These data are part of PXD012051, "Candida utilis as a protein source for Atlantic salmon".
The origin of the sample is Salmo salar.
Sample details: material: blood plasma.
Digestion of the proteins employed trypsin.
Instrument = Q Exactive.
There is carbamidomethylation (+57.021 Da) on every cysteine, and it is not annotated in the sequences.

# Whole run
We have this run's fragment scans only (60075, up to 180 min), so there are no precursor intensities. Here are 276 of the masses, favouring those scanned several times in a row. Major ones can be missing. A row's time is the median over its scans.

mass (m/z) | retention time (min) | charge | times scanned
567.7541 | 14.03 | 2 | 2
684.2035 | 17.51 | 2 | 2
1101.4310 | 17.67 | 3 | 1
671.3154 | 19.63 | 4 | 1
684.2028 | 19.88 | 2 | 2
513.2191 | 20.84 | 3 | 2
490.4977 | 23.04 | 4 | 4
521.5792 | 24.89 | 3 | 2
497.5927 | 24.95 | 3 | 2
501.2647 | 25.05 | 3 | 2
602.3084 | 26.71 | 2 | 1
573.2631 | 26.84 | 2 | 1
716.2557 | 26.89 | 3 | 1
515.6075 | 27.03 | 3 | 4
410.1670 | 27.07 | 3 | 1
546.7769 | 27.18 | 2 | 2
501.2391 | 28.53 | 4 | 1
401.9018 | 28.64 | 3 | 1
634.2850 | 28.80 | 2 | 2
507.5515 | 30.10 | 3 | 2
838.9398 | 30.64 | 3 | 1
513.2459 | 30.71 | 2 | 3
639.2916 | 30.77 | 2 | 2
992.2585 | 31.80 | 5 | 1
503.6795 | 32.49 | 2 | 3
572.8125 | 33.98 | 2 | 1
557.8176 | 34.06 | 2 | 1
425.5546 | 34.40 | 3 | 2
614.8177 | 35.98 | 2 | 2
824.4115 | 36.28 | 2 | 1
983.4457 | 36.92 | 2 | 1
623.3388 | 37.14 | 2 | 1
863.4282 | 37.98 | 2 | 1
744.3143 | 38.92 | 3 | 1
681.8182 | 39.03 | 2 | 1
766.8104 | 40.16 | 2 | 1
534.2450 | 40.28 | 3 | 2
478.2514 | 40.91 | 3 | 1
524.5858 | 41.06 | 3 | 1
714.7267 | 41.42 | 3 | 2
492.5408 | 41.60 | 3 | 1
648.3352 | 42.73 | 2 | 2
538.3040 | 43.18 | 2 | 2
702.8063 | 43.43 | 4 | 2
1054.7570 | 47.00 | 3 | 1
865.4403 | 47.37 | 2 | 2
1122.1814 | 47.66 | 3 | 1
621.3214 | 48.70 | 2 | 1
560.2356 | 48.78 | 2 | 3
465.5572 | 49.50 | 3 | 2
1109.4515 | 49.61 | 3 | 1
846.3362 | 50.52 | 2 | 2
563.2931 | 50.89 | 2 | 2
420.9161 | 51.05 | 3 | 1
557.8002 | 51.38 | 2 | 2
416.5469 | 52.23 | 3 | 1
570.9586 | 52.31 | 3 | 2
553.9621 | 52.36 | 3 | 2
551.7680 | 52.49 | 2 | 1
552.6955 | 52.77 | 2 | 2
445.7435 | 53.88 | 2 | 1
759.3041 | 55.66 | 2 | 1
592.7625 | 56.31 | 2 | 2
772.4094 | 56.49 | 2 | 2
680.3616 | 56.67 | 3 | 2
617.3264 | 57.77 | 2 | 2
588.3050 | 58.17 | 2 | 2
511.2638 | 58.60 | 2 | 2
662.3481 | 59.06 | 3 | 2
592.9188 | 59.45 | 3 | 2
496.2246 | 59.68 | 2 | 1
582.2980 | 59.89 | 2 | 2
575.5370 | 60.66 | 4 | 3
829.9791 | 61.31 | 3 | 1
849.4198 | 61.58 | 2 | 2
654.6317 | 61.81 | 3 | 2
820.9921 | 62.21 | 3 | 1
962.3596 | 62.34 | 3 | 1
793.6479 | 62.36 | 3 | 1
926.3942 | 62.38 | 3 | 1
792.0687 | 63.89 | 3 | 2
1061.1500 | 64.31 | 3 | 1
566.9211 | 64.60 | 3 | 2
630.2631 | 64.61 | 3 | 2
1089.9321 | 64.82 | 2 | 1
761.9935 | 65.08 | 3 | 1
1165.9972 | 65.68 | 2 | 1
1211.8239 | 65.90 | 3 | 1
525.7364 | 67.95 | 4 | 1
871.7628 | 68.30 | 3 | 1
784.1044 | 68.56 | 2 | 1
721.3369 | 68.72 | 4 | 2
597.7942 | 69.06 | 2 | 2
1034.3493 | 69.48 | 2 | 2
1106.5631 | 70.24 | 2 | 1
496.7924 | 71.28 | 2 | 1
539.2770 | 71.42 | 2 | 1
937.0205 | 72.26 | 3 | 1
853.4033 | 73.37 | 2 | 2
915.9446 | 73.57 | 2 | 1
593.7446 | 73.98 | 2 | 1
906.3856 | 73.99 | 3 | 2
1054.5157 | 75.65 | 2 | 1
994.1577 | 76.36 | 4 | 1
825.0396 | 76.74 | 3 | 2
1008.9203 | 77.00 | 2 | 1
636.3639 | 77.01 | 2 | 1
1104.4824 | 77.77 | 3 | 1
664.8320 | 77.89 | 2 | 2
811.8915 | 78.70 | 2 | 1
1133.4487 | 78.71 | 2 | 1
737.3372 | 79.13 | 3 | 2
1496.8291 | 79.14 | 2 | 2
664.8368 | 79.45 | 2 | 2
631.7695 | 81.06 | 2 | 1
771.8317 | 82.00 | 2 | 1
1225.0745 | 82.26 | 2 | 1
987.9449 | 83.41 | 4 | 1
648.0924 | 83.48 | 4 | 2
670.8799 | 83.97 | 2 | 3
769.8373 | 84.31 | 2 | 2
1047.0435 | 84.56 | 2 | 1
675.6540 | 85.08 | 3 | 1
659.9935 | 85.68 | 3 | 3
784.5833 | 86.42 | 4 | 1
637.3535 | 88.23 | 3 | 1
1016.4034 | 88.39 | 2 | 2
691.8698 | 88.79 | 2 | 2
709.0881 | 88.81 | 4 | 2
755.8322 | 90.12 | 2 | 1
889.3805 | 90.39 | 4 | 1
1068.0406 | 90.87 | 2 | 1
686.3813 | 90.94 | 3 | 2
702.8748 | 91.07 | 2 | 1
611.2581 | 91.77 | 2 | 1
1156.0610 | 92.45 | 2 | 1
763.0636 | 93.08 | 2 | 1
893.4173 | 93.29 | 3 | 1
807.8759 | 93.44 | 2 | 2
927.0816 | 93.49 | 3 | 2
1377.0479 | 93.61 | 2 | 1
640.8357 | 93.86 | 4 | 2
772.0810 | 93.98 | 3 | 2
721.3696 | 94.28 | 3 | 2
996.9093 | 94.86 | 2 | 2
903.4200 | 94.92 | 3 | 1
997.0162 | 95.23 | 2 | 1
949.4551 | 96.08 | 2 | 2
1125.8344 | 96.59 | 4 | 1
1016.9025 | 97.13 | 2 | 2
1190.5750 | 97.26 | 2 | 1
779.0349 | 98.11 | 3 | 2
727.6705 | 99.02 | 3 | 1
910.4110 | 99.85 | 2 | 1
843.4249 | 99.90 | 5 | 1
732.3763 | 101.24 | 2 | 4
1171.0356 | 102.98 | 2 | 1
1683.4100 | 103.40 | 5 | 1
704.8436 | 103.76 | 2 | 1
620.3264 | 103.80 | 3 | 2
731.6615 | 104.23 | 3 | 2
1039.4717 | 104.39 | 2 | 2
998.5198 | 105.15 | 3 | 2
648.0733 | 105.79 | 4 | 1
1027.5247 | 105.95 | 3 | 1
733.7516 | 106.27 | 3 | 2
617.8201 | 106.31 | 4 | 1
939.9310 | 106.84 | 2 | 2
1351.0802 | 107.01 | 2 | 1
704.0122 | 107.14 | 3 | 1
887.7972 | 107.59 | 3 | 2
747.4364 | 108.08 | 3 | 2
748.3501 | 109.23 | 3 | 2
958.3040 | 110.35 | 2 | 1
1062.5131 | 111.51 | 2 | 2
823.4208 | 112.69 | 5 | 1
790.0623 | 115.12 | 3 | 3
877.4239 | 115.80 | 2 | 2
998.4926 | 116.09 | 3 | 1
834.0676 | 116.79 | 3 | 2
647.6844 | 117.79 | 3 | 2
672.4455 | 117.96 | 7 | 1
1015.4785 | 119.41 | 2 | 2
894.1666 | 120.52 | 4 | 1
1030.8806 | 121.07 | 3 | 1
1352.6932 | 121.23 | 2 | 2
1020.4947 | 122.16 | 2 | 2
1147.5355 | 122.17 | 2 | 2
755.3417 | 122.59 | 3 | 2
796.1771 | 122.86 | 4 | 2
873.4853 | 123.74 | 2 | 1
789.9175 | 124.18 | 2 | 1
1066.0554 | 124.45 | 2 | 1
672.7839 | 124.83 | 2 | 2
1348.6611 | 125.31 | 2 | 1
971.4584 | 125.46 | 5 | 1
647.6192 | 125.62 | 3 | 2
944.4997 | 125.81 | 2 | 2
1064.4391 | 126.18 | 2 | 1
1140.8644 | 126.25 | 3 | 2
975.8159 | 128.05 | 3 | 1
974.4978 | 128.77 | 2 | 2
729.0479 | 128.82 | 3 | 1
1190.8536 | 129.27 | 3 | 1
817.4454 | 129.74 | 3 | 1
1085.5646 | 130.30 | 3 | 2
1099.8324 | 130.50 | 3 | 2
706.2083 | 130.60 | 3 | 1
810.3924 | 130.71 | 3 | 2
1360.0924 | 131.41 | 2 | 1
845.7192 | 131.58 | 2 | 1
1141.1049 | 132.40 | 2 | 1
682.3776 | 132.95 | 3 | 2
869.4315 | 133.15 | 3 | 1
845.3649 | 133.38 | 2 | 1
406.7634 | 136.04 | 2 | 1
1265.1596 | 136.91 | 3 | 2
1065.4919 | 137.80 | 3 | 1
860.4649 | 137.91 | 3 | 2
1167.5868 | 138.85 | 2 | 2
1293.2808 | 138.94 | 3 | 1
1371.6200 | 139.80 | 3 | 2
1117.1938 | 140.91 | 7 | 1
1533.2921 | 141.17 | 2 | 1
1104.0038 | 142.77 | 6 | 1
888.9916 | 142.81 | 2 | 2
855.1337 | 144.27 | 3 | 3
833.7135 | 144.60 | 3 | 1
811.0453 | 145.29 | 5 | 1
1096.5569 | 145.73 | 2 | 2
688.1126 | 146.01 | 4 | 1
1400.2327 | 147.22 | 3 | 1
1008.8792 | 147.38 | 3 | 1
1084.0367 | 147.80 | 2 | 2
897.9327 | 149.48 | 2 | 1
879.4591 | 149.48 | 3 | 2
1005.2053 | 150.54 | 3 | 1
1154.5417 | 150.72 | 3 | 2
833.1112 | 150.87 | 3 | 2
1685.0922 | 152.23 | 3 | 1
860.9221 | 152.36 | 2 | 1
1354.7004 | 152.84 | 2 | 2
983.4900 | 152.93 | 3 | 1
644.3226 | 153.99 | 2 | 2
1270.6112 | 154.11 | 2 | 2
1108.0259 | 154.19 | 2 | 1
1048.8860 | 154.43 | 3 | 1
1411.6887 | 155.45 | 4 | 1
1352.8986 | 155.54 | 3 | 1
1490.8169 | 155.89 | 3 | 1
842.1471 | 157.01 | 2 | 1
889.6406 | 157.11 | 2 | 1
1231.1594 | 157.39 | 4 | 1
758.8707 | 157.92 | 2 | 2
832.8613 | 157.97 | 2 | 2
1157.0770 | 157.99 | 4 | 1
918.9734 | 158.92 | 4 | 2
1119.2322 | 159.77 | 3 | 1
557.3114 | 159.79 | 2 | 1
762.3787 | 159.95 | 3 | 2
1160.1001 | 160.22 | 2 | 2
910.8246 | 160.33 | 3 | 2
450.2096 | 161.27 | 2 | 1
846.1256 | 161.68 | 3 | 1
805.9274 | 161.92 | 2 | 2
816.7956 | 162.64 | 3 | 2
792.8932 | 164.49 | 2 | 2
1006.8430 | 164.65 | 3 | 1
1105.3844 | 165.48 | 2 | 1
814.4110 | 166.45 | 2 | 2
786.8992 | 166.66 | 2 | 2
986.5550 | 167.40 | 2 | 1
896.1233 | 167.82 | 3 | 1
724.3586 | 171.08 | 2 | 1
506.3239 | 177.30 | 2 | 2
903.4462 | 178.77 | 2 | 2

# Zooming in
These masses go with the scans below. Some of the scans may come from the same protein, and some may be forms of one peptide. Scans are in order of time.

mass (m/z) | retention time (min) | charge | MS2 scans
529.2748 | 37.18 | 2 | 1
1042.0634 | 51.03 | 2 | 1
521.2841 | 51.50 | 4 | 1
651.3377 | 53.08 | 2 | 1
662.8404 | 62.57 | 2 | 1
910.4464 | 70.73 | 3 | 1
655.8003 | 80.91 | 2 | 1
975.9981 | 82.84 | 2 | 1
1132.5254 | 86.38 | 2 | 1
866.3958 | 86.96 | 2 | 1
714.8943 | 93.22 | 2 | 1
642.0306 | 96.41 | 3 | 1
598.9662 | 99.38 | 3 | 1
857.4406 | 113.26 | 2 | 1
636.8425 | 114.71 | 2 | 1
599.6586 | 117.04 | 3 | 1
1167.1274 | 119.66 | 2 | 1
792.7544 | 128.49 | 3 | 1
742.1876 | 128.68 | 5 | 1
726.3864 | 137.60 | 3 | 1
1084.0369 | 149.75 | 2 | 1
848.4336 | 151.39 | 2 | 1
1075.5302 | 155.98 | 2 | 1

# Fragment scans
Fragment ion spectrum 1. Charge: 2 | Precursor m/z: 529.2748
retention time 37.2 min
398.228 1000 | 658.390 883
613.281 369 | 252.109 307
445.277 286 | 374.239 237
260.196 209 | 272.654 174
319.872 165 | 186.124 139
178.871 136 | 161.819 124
Fragment ions: 260.196 y_2, 374.239 y_3, 445.277 y_4, 658.390 y_6, 398.228 y_7++, 613.281 b_5, 252.109 int. HN
Possible sequences:
1) FDHNVANLK	firm, 99%
Protein: Apolipoprotein B-100 isoform X1 (apobb.1, A0A1S3M8X5)

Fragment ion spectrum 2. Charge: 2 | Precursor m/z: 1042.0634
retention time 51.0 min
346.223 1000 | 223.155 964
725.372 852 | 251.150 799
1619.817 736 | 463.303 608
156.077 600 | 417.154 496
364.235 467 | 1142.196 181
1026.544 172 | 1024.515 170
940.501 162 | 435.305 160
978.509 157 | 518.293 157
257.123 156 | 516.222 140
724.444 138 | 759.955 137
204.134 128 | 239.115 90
Fragment ions: 204.134 y_2, 518.293 y_5, 1619.817 y_15, 251.150 b_2, 364.235 b_3, 463.303 b_4, 346.223 b_3-H2O, 223.155 a_2, 435.305 a_4
Possible sequences:
1) HILVPFSHKGEYGVTNVGK as its M+1 isotope	good, 90%
Protein: Apolipoprotein B-100 isoform X1 (apobb.1, A0A1S3M8X5)

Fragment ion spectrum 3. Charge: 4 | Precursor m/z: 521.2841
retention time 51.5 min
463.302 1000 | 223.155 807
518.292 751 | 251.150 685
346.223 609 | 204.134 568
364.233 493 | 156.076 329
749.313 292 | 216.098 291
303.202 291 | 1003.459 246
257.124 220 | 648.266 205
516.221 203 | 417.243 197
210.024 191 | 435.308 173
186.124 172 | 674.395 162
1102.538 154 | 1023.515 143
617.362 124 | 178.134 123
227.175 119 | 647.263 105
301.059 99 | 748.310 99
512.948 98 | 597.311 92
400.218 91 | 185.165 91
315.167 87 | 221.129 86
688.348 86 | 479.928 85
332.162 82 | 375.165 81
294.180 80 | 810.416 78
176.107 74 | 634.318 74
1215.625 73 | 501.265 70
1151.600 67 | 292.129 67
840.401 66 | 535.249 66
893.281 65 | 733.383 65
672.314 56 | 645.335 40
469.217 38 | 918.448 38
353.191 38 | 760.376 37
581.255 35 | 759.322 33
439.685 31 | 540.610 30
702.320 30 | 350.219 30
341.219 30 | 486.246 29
Fragment ions: 204.134 y_2, 303.202 y_3, 417.243 y_4, 518.292 y_5, 617.362 y_6, 1023.515 y_10, 1151.600 y_11, 688.348 y_13++, 810.416 y_15++, 540.610 y_15+++, 251.150 b_2, 364.233 b_3, 463.302 b_4, 733.383 b_13++, 186.124 y_2-H2O, 400.218 y_4-NH3, 501.265 y_5-NH3, 346.223 b_3-H2O, 223.155 a_2, 435.308 a_4, 216.098 int. TN, 227.175 int. IL, 315.167 int. KGE, 332.162 int. PFS, 353.191 int. SHK, 469.217 int. PFSH, 597.311 int. PFSHK
Possible sequences:
1) HILVPFSHKGEYGVTNVGK	firm, 99%
Protein: Apolipoprotein B-100 isoform X1 (apobb.1, A0A1S3M8X5)
Probably co-isolated: SGFTMVCTH (2+, m/z 520.22): 156.076 y_1, 257.124 y_2, 292.129 b_3, 516.221 y_4, 647.263 y_5, 748.310 y_6

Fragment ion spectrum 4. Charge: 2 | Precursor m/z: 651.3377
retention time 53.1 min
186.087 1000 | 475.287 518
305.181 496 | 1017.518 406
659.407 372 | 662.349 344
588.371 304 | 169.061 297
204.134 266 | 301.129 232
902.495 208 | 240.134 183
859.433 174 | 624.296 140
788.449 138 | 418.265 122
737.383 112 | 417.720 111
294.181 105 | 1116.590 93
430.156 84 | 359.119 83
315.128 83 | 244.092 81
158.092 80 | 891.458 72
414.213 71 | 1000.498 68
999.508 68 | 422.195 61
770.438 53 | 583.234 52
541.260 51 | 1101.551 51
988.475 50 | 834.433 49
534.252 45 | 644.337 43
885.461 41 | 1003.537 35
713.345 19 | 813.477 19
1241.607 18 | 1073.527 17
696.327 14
Fragment ions: 204.134 y_2, 305.181 y_3, 418.265 y_4, 475.287 y_5, 588.371 y_6, 659.407 y_7, 788.449 y_8, 902.495 y_9, 1017.518 y_10, 1116.590 y_11, 186.087 b_2, 770.438 y_8-H2O, 885.461 y_9-NH3, 999.508 y_10-H2O, 1000.498 y_10-NH3, 169.061 b_2-NH3, 158.092 a_2, 244.092 int. NE, 315.128 int. NEA, 359.119 int. DNE, 430.156 int. DNEA
Possible sequences:
1) ANVDNEALGLTGK	firm, 99%
Protein: a variant or close relative of Apolipoprotein B-100 isoform X1 (apobb.1, A0A1S3M8X5)

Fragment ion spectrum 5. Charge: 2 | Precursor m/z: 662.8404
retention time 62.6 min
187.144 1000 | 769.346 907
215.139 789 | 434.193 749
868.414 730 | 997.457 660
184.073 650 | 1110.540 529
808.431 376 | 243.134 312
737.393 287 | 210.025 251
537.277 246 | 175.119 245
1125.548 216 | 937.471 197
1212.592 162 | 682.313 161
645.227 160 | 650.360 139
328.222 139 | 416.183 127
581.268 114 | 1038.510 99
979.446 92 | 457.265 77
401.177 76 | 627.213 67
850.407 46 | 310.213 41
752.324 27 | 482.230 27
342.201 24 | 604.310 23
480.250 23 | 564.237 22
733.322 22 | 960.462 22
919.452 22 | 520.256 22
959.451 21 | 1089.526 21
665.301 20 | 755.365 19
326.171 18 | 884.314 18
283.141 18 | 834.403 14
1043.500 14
Fragment ions: 175.119 y_1, 581.268 y_4, 682.313 y_5, 769.346 y_6, 868.414 y_7, 997.457 y_8, 1110.540 y_9, 215.139 b_2, 328.222 b_3, 457.265 b_4, 401.177 y_3-NH3, 564.237 y_4-NH3, 752.324 y_6-NH3, 850.407 y_7-H2O, 979.446 y_8-H2O, 310.213 b_3-H2O, 187.144 a_2, 243.134 int. LE, 342.201 int. LEV
Possible sequences:
1) TLLEVSTYNER	firm, 99%
Protein: Apolipoprotein B-100 isoform X1 (apobb.1, A0A1S3M8X5)

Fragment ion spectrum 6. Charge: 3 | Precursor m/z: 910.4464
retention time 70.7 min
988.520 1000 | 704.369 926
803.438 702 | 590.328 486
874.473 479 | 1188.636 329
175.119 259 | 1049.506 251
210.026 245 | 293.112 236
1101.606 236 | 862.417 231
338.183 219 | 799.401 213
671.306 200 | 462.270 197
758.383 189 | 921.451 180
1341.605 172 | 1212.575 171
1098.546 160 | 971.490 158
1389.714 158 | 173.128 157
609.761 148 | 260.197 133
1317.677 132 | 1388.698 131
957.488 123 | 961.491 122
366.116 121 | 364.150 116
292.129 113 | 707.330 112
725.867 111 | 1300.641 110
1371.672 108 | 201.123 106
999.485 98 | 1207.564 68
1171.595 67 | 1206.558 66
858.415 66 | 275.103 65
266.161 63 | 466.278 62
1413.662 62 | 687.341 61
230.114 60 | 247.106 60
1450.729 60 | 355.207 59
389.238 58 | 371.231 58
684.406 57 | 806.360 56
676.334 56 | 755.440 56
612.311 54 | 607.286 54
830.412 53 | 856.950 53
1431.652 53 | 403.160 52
Fragment ions: 175.119 y_1, 462.270 y_4, 590.328 y_6, 704.369 y_7, 803.438 y_8, 874.473 y_9, 988.520 y_10, 1101.606 y_11, 1188.636 y_12, 1317.677 y_13, 1388.698 y_14, 201.123 b_2, 338.183 b_3, 466.278 b_4, 758.383 b_6, 921.451 b_7, 1049.506 b_8, 1212.575 b_9, 1341.605 b_10, 671.306 b_10++, 687.341 y_7-NH3, 971.490 y_10-NH3, 1171.595 y_12-NH3, 1300.641 y_13-NH3, 1371.672 y_14-NH3, 612.311 b_5-NH3, 806.360 b_13-NH3++, 173.128 a_2, 266.161 int. HK, 275.103 int. YE-H2O, 292.129 int. YQ, 293.112 int. YE, 364.150 int. YEA
Possible sequences:
1) SLHKYEYQYEAESLNAVNGASSLR	firm, 99%
Protein: Apolipoprotein B-100 isoform X1 (apobb.1, A0A1S3M8X5)

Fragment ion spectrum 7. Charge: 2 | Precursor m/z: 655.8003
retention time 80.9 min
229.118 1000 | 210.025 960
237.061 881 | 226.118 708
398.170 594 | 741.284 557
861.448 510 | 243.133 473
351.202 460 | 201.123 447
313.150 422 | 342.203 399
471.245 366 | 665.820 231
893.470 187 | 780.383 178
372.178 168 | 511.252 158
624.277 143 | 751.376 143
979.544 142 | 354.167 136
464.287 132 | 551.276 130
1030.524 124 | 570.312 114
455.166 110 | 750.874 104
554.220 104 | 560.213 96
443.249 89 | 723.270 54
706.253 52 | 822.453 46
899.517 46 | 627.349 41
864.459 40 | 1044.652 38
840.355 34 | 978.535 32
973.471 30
Fragment ions: 741.284 y_6, 840.355 y_7, 229.118 b_2, 342.203 b_3, 471.245 b_4, 570.312 b_5, 723.270 y_6-H2O, 201.123 a_2, 443.249 a_4, 313.150 int. PQS, 354.167 int. EIE-H2O, 372.178 int. EIE, 560.213 int. PQSCS
Possible sequences:
1) VEIEVPQSCSY	fair, 80%
Protein: Apolipoprotein B-100 isoform X1 (apobb.1, A0A1S3M8X5), if the peptide is right

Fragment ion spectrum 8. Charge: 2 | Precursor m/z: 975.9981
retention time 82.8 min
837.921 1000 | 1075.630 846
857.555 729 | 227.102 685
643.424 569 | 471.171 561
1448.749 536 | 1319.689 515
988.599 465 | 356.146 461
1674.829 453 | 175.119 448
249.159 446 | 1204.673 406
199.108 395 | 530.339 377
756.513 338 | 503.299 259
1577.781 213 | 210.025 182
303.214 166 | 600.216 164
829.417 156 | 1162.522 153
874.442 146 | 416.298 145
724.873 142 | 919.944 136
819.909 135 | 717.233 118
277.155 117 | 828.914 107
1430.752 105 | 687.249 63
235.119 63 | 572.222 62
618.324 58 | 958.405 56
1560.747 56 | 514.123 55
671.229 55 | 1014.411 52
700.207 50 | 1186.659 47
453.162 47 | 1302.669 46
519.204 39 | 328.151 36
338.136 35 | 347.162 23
Fragment ions: 175.119 y_1, 303.214 y_2, 416.298 y_3, 530.339 y_4, 643.424 y_5, 756.513 y_6, 857.555 y_7, 988.599 y_8, 1075.630 y_9, 1204.673 y_10, 1319.689 y_11, 1448.749 y_12, 724.873 y_12++, 1577.781 y_13, 1674.829 y_14, 837.921 y_14++, 277.155 b_2, 1186.659 y_10-H2O, 1302.669 y_11-NH3, 1430.752 y_12-H2O, 1560.747 y_13-NH3, 828.914 y_14-H2O++, 829.417 y_14-NH3++, 249.159 a_2, 199.108 int. PE-CO, 227.102 int. PE, 338.136 int. PEE-H2O, 356.146 int. PEE, 471.171 int. PEED, 600.216 int. PEEDE, 687.249 int. PEEDES
Possible sequences:
1) LYPEEDESMTILNIKR	firm, 99%
Protein: Apolipoprotein B-100 isoform X1 (apobb.1, A0A1S3M8X5)

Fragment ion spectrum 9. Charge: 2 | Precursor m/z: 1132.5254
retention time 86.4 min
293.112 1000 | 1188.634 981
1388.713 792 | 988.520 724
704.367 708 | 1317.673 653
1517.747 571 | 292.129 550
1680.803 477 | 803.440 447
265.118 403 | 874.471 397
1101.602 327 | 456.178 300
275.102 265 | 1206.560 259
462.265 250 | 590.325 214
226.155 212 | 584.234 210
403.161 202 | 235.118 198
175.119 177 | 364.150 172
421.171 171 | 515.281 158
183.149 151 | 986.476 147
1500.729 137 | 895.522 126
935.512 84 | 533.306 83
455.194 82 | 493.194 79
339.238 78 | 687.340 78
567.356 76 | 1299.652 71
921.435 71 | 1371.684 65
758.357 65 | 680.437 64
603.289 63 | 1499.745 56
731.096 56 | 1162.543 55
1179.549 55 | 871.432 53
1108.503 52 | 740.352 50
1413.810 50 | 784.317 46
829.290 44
Against scan 6, this peptide measures about 465.28 Da lighter. The peaks in common include scan 6's y_7, y_8, y_9, y_10, y_11, y_12, y_13 and y_14. Shifted by that mass: scan 6's b_7 to 456.178 (b_3 here), b_8 to 584.234 (b_4 here).
Fragment ions: 175.119 y_1, 462.265 y_4, 533.306 y_5, 590.325 y_6, 704.367 y_7, 803.440 y_8, 874.471 y_9, 988.520 y_10, 1101.602 y_11, 1188.634 y_12, 1317.673 y_13, 1388.713 y_14, 1517.747 y_15, 1680.803 y_16, 986.476 y_18++, 293.112 b_2, 456.178 b_3, 584.234 b_4, 687.340 y_7-NH3, 1299.652 y_13-H2O, 1371.684 y_14-NH3, 1499.745 y_15-H2O, 1500.729 y_15-NH3, 275.102 b_2-H2O, 265.118 a_2, 292.129 int. YQ, 364.150 int. YEA, 403.161 int. EYQ-H2O, 421.171 int. EYQ, 455.194 int. YQY, 493.194 int. YEAE
Possible sequences:
1) YEYQYEAESLNAVNGASSLR	firm, 99%
Protein: Apolipoprotein B-100 isoform X1 (apobb.1, A0A1S3M8X5)

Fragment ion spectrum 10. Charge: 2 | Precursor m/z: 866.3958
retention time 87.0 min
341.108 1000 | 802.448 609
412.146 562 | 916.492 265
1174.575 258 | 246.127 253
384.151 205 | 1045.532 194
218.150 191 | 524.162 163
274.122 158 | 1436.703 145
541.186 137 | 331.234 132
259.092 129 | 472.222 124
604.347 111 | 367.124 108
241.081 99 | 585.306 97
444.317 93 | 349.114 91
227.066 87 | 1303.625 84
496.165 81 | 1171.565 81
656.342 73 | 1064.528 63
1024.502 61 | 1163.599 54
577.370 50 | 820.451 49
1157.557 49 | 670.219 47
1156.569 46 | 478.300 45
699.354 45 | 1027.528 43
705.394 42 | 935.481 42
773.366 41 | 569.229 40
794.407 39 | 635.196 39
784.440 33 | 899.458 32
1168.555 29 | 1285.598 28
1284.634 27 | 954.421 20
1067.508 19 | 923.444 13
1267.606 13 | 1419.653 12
Fragment ions: 218.150 y_2, 331.234 y_3, 444.317 y_4, 604.347 y_5, 705.394 y_6, 802.448 y_7, 916.492 y_8, 1045.532 y_9, 1174.575 y_10, 1303.625 y_11, 784.440 y_7-H2O, 899.458 y_8-NH3, 1027.528 y_9-H2O, 1156.569 y_10-H2O, 1157.557 y_10-NH3, 1285.598 y_11-H2O, 227.066 b_2-NH3, 341.108 b_3-NH3, 412.146 b_4-NH3, 541.186 b_5-NH3, 241.081 int. EE-H2O, 246.127 int. CL-CO, 259.092 int. EE, 274.122 int. CL, 472.222 int. PTCL, 585.306 int. PTCLL, 656.342 int. PTCLLA
Possible sequences:
1) QDNAEEENPTCLLAK	firm, 99%
Protein: Apolipoprotein B-100 isoform X1 (apobb.1, A0A1S3M8X5)

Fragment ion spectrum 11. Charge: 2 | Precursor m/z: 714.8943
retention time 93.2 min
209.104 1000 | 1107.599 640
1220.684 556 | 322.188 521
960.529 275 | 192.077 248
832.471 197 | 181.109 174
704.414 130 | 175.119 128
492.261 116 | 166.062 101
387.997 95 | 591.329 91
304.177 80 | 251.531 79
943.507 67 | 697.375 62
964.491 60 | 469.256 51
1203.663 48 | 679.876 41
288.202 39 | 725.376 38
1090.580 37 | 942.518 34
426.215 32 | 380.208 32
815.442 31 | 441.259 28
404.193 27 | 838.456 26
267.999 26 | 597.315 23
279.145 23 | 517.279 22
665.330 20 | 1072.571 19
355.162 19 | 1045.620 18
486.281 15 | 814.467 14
Fragment ions: 175.119 y_1, 492.261 y_4, 591.329 y_5, 704.414 y_6, 832.471 y_7, 960.529 y_8, 1107.599 y_9, 1220.684 y_10, 209.104 b_2, 322.188 b_3, 469.256 b_4, 597.315 b_5, 725.376 b_6, 838.456 b_7, 814.467 y_7-H2O, 815.442 y_7-NH3, 942.518 y_8-H2O, 943.507 y_8-NH3, 1090.580 y_9-NH3, 1203.663 y_10-NH3, 304.177 b_3-H2O, 181.109 a_2, 441.259 a_4, 697.375 a_6, 404.193 int. FQQ, 517.279 int. LFQQ
Possible sequences:
1) AHLFQQLVSMVR	firm, 99%
Protein: Apolipoprotein B-100 isoform X1 (apobb.1, A0A1S3M8X5)

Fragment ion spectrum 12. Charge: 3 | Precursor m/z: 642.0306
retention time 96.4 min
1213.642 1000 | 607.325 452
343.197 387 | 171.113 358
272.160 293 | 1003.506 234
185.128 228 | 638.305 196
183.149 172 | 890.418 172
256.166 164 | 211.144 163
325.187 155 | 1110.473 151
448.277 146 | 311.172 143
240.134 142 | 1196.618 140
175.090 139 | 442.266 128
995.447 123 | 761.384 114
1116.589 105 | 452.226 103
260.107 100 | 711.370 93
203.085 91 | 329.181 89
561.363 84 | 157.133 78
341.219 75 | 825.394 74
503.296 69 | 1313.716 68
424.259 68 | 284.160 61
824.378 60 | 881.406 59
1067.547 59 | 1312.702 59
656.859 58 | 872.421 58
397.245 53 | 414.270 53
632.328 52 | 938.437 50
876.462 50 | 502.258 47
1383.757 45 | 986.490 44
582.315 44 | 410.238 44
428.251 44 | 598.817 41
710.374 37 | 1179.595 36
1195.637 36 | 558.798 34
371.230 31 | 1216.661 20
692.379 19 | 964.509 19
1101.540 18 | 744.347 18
Fragment ions: 503.296 y_4, 761.384 y_6, 890.418 y_7, 1003.506 y_8, 502.258 y_8++, 1116.589 y_9, 558.798 y_9++, 1213.642 y_10, 607.325 y_10++, 1312.702 y_11, 656.859 y_11++, 1383.757 y_12, 692.379 y_12++, 171.113 b_2, 428.251 b_5, 744.347 y_6-NH3, 1195.637 y_10-H2O, 1196.618 y_10-NH3, 598.817 y_10-NH3++, 410.238 b_5-H2O, 157.133 int. AL-CO, 183.149 int. PL-CO, 185.128 int. AL, 211.144 int. PL, 256.166 int. ALA, 272.160 int. SAL, 343.197 int. SALA, 371.230 int. IVSA, 582.315 int. PLLEE, 1313.716 y_11 M+1
Possible sequences:
1) GIVSALAVPLLEEENNKK	firm, 99%
Protein: Apolipoprotein B-100 isoform X1 (apobb.1, A0A1S3M8X5)

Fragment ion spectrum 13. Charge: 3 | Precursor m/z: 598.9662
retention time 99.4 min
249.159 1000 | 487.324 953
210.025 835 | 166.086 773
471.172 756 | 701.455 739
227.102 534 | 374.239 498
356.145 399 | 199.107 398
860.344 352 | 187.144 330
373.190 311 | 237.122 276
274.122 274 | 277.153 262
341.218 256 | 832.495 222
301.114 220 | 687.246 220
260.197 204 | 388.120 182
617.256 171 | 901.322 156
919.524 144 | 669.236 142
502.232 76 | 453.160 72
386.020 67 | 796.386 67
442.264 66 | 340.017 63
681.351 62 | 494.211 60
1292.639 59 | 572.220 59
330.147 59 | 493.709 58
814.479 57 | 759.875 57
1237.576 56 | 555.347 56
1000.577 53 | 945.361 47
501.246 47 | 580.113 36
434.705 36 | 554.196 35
Relative to scan 8, the neutral mass is about 156.10 Da lighter. Shared peaks include that scan's b_2. Moved by the same mass: scan 8's y_3 to 260.197 (y_2 here), y_4 to 374.239 (y_3 here), y_5 to 487.324 (y_4 here), y_7 to 701.455 (y_6 here), y_8 to 832.495 (y_7 here).
Fragment ions: 260.197 y_2, 374.239 y_3, 487.324 y_4, 701.455 y_6, 832.495 y_7, 919.524 y_8, 1292.639 y_11, 759.875 y_13++, 277.153 b_2, 814.479 y_7-H2O, 249.159 a_2, 341.218 int. ILN, 356.145 int. PEE, 442.264 int. TILN, 471.172 int. PEED, 687.246 int. PEEDES
Possible sequences:
1) LYPEEDESMTILNIK	firm, 99%
Protein: Apolipoprotein B-100 isoform X1 (apobb.1, A0A1S3M8X5)

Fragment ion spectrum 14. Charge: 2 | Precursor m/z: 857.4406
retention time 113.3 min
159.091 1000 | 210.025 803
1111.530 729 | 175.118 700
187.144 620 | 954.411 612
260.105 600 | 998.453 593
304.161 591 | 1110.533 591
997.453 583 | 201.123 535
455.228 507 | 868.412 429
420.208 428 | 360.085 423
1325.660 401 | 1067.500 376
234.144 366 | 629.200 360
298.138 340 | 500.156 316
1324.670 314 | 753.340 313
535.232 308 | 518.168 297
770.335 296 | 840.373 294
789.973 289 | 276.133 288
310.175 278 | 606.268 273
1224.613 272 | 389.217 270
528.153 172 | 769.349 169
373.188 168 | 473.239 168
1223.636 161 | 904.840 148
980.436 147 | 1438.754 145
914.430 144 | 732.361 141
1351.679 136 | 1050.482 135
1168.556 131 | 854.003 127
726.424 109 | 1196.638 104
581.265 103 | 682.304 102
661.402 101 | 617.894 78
Fragment ions: none made
Possible sequences: no confident match

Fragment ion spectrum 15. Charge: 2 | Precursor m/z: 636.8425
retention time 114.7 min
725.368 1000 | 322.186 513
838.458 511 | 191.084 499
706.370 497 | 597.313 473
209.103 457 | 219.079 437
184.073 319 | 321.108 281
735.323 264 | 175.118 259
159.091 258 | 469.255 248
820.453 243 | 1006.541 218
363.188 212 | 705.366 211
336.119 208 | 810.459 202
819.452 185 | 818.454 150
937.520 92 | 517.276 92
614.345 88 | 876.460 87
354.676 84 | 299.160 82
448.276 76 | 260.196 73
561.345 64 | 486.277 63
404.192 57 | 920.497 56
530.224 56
Against scan 11, this peptide measures about 156.10 Da lighter. The peaks in common include that scan's b_2, b_3, b_4, b_5, b_6 and b_7.
Fragment ions: 209.103 b_2, 322.186 b_3, 469.255 b_4, 597.313 b_5, 299.160 b_5++, 725.368 b_6, 363.188 b_6++, 838.458 b_7, 937.520 b_8, 354.676 b_6-NH3++, 920.497 b_8-NH3, 1006.541 b_9-H2O, 810.459 a_7, 191.084 int. SM-CO, 219.079 int. SM, 404.192 int. FQQ, 517.276 int. LFQQ
Possible sequences:
1) AHLFQQLVSMV	firm, 99%
Protein: Apolipoprotein B-100 isoform X1 (apobb.1, A0A1S3M8X5)

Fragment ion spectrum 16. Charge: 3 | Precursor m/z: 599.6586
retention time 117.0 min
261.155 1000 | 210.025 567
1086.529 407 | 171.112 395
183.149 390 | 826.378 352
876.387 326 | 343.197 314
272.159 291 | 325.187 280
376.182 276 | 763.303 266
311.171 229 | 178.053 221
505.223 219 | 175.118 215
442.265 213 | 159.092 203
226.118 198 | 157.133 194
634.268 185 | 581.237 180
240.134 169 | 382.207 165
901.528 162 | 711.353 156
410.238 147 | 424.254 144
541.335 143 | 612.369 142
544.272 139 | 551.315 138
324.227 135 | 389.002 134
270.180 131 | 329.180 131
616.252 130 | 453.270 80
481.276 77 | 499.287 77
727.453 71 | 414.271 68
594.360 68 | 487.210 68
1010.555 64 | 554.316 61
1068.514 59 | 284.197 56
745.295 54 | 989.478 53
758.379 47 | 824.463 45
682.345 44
Relative to scan 12, the neutral mass is about 127.12 Da lighter. The peaks in common include that scan's b_2. Moved by the same mass: that scan's y_4 to 376.182 (y_3 here), y_6 to 634.268 (y_5 here), y_7 to 763.303 (y_6 here), y_8 to 876.387 (y_7 here), y_9 to 989.478 (y_8 here).
Fragment ions: 261.155 y_2, 376.182 y_3, 505.223 y_4, 634.268 y_5, 763.303 y_6, 876.387 y_7, 989.478 y_8, 1086.529 y_9, 171.112 b_2, 270.180 b_3, 541.335 b_6, 612.369 b_7, 487.210 y_4-H2O, 616.252 y_5-H2O, 745.295 y_6-H2O, 1068.514 y_9-H2O, 410.238 b_5-H2O, 594.360 b_7-H2O, 272.159 int. SAL, 284.197 int. LAV, 324.227 int. PLL, 343.197 int. SALA, 453.270 int. PLLE, 711.353 int. PLLEEE
Possible sequences:
1) GIVSALAVPLLEEEN(+0.98)NK	good, 95%
Protein: Apolipoprotein B-100 isoform X1 (apobb.1, A0A1S3M8X5)

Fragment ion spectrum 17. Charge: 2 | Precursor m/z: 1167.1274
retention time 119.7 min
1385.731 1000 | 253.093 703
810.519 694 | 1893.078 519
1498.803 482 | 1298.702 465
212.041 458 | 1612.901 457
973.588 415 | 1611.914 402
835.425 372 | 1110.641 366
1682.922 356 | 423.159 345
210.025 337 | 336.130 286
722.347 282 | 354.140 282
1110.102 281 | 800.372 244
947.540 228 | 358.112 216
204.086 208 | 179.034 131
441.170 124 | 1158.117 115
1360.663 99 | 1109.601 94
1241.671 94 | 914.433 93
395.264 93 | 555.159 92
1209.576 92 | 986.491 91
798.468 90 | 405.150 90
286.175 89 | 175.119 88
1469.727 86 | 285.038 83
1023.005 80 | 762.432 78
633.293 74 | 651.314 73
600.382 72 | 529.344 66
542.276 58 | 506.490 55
Fragment ions: 175.119 y_1, 529.344 y_4, 600.382 y_5, 810.519 y_7, 973.588 y_8, 1110.641 y_9, 1241.671 y_10, 1298.702 y_11, 1385.731 y_12, 1498.803 y_13, 1611.914 y_14, 1682.922 y_15, 1893.078 y_17, 1109.601 y_20++, 253.093 b_2, 354.140 b_3, 441.170 b_4, 651.314 b_6, 722.347 b_7, 835.425 b_8, 1360.663 b_13, 336.130 b_3-H2O, 423.159 b_4-H2O, 633.293 b_6-H2O, 1158.117 precursor-H2O++, 395.264 int. PLAL
Possible sequences:
1) DHTSPLALISGMHYPLAQLIR	firm, 99%
Protein: Apolipoprotein B-100 isoform X1 (apobb.1, A0A1S3M8X5)

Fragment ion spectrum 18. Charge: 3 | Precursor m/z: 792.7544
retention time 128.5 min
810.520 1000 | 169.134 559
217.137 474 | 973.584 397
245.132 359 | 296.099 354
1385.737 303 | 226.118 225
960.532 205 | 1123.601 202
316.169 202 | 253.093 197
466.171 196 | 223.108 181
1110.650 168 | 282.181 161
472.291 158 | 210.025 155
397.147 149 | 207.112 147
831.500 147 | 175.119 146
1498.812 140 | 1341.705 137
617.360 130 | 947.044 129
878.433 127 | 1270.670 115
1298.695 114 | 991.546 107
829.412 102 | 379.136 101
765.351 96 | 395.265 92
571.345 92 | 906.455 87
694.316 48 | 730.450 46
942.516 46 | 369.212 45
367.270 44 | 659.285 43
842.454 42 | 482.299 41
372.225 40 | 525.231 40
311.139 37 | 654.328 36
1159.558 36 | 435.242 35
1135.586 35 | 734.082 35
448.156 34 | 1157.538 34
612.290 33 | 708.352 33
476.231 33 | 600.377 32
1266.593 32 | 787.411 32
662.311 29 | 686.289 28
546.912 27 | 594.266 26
Relative to scan 17, the neutral mass is about 43.00 Da heavier. The peaks in common include scan 17's y_1, y_5, y_7, y_8, y_9, y_11, y_12 and y_13. Shifted by that mass: scan 17's b_2 to 296.099, b_3 to 397.147, b_6 to 694.316, b_7 to 765.351, b_8 to 878.433.
Fragment ions: 175.119 y_1, 600.377 y_5, 810.520 y_7, 973.584 y_8, 1110.650 y_9, 1298.695 y_11, 1385.737 y_12, 1498.812 y_13, 947.044 y_17++, 296.099 b_2, 397.147 b_3, 694.316 b_6, 765.351 b_7, 878.433 b_8, 1135.586 b_11, 379.136 b_3-H2O, 466.171 b_4-H2O, 282.181 int. PLA, 369.212 int. SPLA, 395.265 int. PLAL
Possible sequences:
1) (+43.01)-DHTSPLALISGMHYPLAQLIR	fair, 75%
Protein: Apolipoprotein B-100 isoform X1 (apobb.1, A0A1S3M8X5), if the peptide is right

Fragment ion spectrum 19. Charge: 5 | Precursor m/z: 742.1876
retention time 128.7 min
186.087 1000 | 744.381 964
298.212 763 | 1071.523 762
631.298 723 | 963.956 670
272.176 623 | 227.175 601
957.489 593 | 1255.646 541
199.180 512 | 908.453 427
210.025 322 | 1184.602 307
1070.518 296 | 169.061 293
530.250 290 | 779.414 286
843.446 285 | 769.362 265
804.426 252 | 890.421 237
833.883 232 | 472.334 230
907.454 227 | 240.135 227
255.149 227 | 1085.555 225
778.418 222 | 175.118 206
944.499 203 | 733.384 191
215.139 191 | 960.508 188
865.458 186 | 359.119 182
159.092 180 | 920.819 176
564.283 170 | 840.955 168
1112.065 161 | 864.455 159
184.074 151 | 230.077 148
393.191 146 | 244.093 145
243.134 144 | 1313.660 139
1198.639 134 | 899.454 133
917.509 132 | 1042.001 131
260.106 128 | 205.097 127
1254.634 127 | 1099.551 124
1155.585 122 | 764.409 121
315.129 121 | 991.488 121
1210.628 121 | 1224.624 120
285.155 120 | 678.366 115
Fragment ions: 175.118 y_1, 393.191 y_3, 530.250 y_4, 631.298 y_5, 744.381 y_6, 843.446 y_7, 957.489 y_8, 1085.555 y_9, 1198.639 y_10, 1313.660 y_11, 991.488 y_17++, 1042.001 y_18++, 186.087 b_2, 285.155 b_3, 169.061 b_2-NH3, 315.129 int. NEA, 359.119 int. DNE
Possible sequences:
1) ANVDNEALGLTGKIILTHADLTMDIQNVITHSMR as its M+2 isotope	tentative, 45%
2) ANVDN(+0.98)EALGLTGKIILTHADLTMDIQNVITHSMR as its M+1 isotope	tentative, 40%
The 1 Da shift has two readings: isotope or deamidation.
Protein: a variant or close relative of Apolipoprotein B-100 isoform X1 (apobb.1, A0A1S3M8X5)

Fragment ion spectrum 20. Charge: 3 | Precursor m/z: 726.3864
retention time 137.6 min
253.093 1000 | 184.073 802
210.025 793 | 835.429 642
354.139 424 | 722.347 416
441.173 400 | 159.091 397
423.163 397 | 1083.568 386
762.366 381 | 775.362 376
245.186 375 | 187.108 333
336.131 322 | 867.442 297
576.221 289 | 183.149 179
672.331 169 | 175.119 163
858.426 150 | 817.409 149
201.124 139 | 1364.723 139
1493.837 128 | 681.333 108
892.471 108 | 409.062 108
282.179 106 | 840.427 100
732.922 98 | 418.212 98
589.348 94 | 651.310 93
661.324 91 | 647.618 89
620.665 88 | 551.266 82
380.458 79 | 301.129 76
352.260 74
Relative to scan 17, the neutral mass is about 156.10 Da lighter. Recurring here: that scan's b_2, b_3, b_4, b_6, b_7 and b_8.
Fragment ions: 245.186 y_2, 253.093 b_2, 354.139 b_3, 441.173 b_4, 651.310 b_6, 722.347 b_7, 835.429 b_8, 762.366 b_14++, 867.442 b_16++, 336.131 b_3-H2O, 423.163 b_4-H2O, 817.409 b_8-H2O, 858.426 b_16-H2O++, 201.124 int. IS, 282.179 int. PLA, 301.129 int. HY
Possible sequences:
1) DHTSPLALISGMHYPLAQLI	good, 90%
Protein: Apolipoprotein B-100 isoform X1 (apobb.1, A0A1S3M8X5)

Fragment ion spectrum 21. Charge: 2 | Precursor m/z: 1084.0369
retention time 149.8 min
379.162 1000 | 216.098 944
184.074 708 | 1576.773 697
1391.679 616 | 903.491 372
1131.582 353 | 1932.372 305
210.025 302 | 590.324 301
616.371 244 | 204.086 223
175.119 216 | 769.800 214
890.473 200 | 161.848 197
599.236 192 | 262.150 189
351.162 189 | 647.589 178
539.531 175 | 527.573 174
Fragment ions: 175.119 y_1, 616.371 y_5, 903.491 y_8, 1391.679 y_12, 1576.773 y_14, 216.098 b_2, 379.162 b_3, 351.162 a_3
Possible sequences:
1) TNYIVNAMEDIATDITLNR	good, 90%
Protein: Apolipoprotein B-100 isoform X1 (apobb.1, A0A1S3M8X5)

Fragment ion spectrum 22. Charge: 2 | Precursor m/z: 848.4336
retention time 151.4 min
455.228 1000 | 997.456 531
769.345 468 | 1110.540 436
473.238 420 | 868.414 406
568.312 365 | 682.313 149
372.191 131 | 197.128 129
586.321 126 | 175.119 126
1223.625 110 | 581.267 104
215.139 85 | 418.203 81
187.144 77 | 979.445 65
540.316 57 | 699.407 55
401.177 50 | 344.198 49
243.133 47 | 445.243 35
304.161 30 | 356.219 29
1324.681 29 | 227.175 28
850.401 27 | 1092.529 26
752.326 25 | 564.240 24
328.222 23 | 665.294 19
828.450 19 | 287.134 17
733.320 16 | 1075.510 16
Compared with scan 5, the neutral mass is about 371.19 Da heavier. Shared peaks include that scan's y_1, y_4, y_5, y_6, y_7, y_8 and y_9. Shifted by that mass: that scan's b_2 to 586.321 (b_5 here), b_3 to 699.407 (b_6 here), b_4 to 828.450 (b_7 here).
Fragment ions: 175.119 y_1, 304.161 y_2, 418.203 y_3, 581.267 y_4, 682.313 y_5, 769.345 y_6, 868.414 y_7, 997.456 y_8, 1110.540 y_9, 1223.625 y_10, 1324.681 y_11, 372.191 b_3, 473.238 b_4, 586.321 b_5, 699.407 b_6, 828.450 b_7, 287.134 y_2-NH3, 401.177 y_3-NH3, 564.240 y_4-NH3, 665.294 y_5-NH3, 752.326 y_6-NH3, 850.401 y_7-H2O, 979.445 y_8-H2O, 1092.529 y_9-H2O, 455.228 b_4-H2O, 568.312 b_5-H2O, 344.198 a_3, 445.243 a_4, 187.144 int. LT-CO, 197.128 int. LT-H2O, 215.139 int. LT, 227.175 int. LL, 243.133 int. LE, 328.222 int. LTL, 356.219 int. LLE
Possible sequences:
1) (-17.03)-QFLTLLEVSTYNER	firm, 99%
Protein: Apolipoprotein B-100 isoform X1 (apobb.1, A0A1S3M8X5)

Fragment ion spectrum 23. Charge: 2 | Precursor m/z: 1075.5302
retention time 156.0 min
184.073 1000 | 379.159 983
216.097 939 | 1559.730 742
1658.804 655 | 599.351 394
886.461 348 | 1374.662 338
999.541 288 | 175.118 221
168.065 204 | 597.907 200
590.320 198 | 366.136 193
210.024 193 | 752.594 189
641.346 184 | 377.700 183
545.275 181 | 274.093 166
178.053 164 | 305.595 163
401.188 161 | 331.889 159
Relative to scan 21, this peptide measures about 17.01 Da lighter. Recurring here: that scan's b_2, b_3 and y_1. Shifted by that mass: that scan's y_5 to 599.351, y_8 to 886.461, y_12 to 1374.662, y_14 to 1559.730.
Fragment ions: 175.118 y_1, 599.351 y_5, 886.461 y_8, 999.541 y_9, 1374.662 y_12, 1559.730 y_14, 1658.804 y_15, 216.097 b_2, 379.159 b_3
Possible sequences:
1) TNYIVNAMEDIATDITLN(-17.03)R	fair, 70%
Protein: Apolipoprotein B-100 isoform X1 (apobb.1, A0A1S3M8X5), if the peptide is right

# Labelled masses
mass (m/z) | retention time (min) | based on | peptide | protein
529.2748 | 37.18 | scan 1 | FDHNVANLK | apobb.1
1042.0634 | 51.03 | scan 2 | HILVPFSHKGEYGVTNVGK as its M+1 isotope | apobb.1
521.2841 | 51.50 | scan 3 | HILVPFSHKGEYGVTNVGK | apobb.1
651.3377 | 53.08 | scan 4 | ANVDNEALGLTGK | a variant or close relative of apobb.1
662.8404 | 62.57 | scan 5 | TLLEVSTYNER | apobb.1
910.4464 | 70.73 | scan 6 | SLHKYEYQYEAESLNAVNGASSLR | apobb.1
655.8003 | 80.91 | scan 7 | VEIEVPQSCSY (uncertain) | apobb.1, if the peptide is right
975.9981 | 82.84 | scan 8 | LYPEEDESMTILNIKR | apobb.1
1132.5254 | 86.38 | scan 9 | YEYQYEAESLNAVNGASSLR | apobb.1
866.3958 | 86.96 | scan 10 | QDNAEEENPTCLLAK | apobb.1
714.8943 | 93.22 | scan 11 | AHLFQQLVSMVR | apobb.1
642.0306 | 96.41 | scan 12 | GIVSALAVPLLEEENNKK | apobb.1
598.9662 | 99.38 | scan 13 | LYPEEDESMTILNIK | apobb.1
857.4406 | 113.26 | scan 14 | unlabelled | -
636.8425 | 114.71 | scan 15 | AHLFQQLVSMV | apobb.1
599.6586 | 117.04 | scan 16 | GIVSALAVPLLEEEN(+0.98)NK | apobb.1
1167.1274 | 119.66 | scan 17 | DHTSPLALISGMHYPLAQLIR | apobb.1
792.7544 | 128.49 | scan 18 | (+43.01)-DHTSPLALISGMHYPLAQLIR (uncertain) | apobb.1, if the peptide is right
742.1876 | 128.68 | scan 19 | ANVDNEALGLTGKIILTHADLTMDIQNVITHSMR as its M+2 isotope (uncertain) | a variant or close relative of apobb.1
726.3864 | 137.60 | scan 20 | DHTSPLALISGMHYPLAQLI | apobb.1
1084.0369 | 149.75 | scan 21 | TNYIVNAMEDIATDITLNR | apobb.1
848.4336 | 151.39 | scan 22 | (-17.03)-QFLTLLEVSTYNER | apobb.1
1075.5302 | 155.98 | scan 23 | TNYIVNAMEDIATDITLN(-17.03)R (uncertain) | apobb.1, if the peptide is right

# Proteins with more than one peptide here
- Scans 1, 2, 3, 4, 5, 6, 8, 9, 10, 11, 12, 13, 15, 16, 17, 19, 20, 21 and 22: 18 peptides of Apolipoprotein B-100 isoform X1 (apobb.1, A0A1S3M8X5) or of its close relatives. Scans 7, 18 and 23 may belong here too.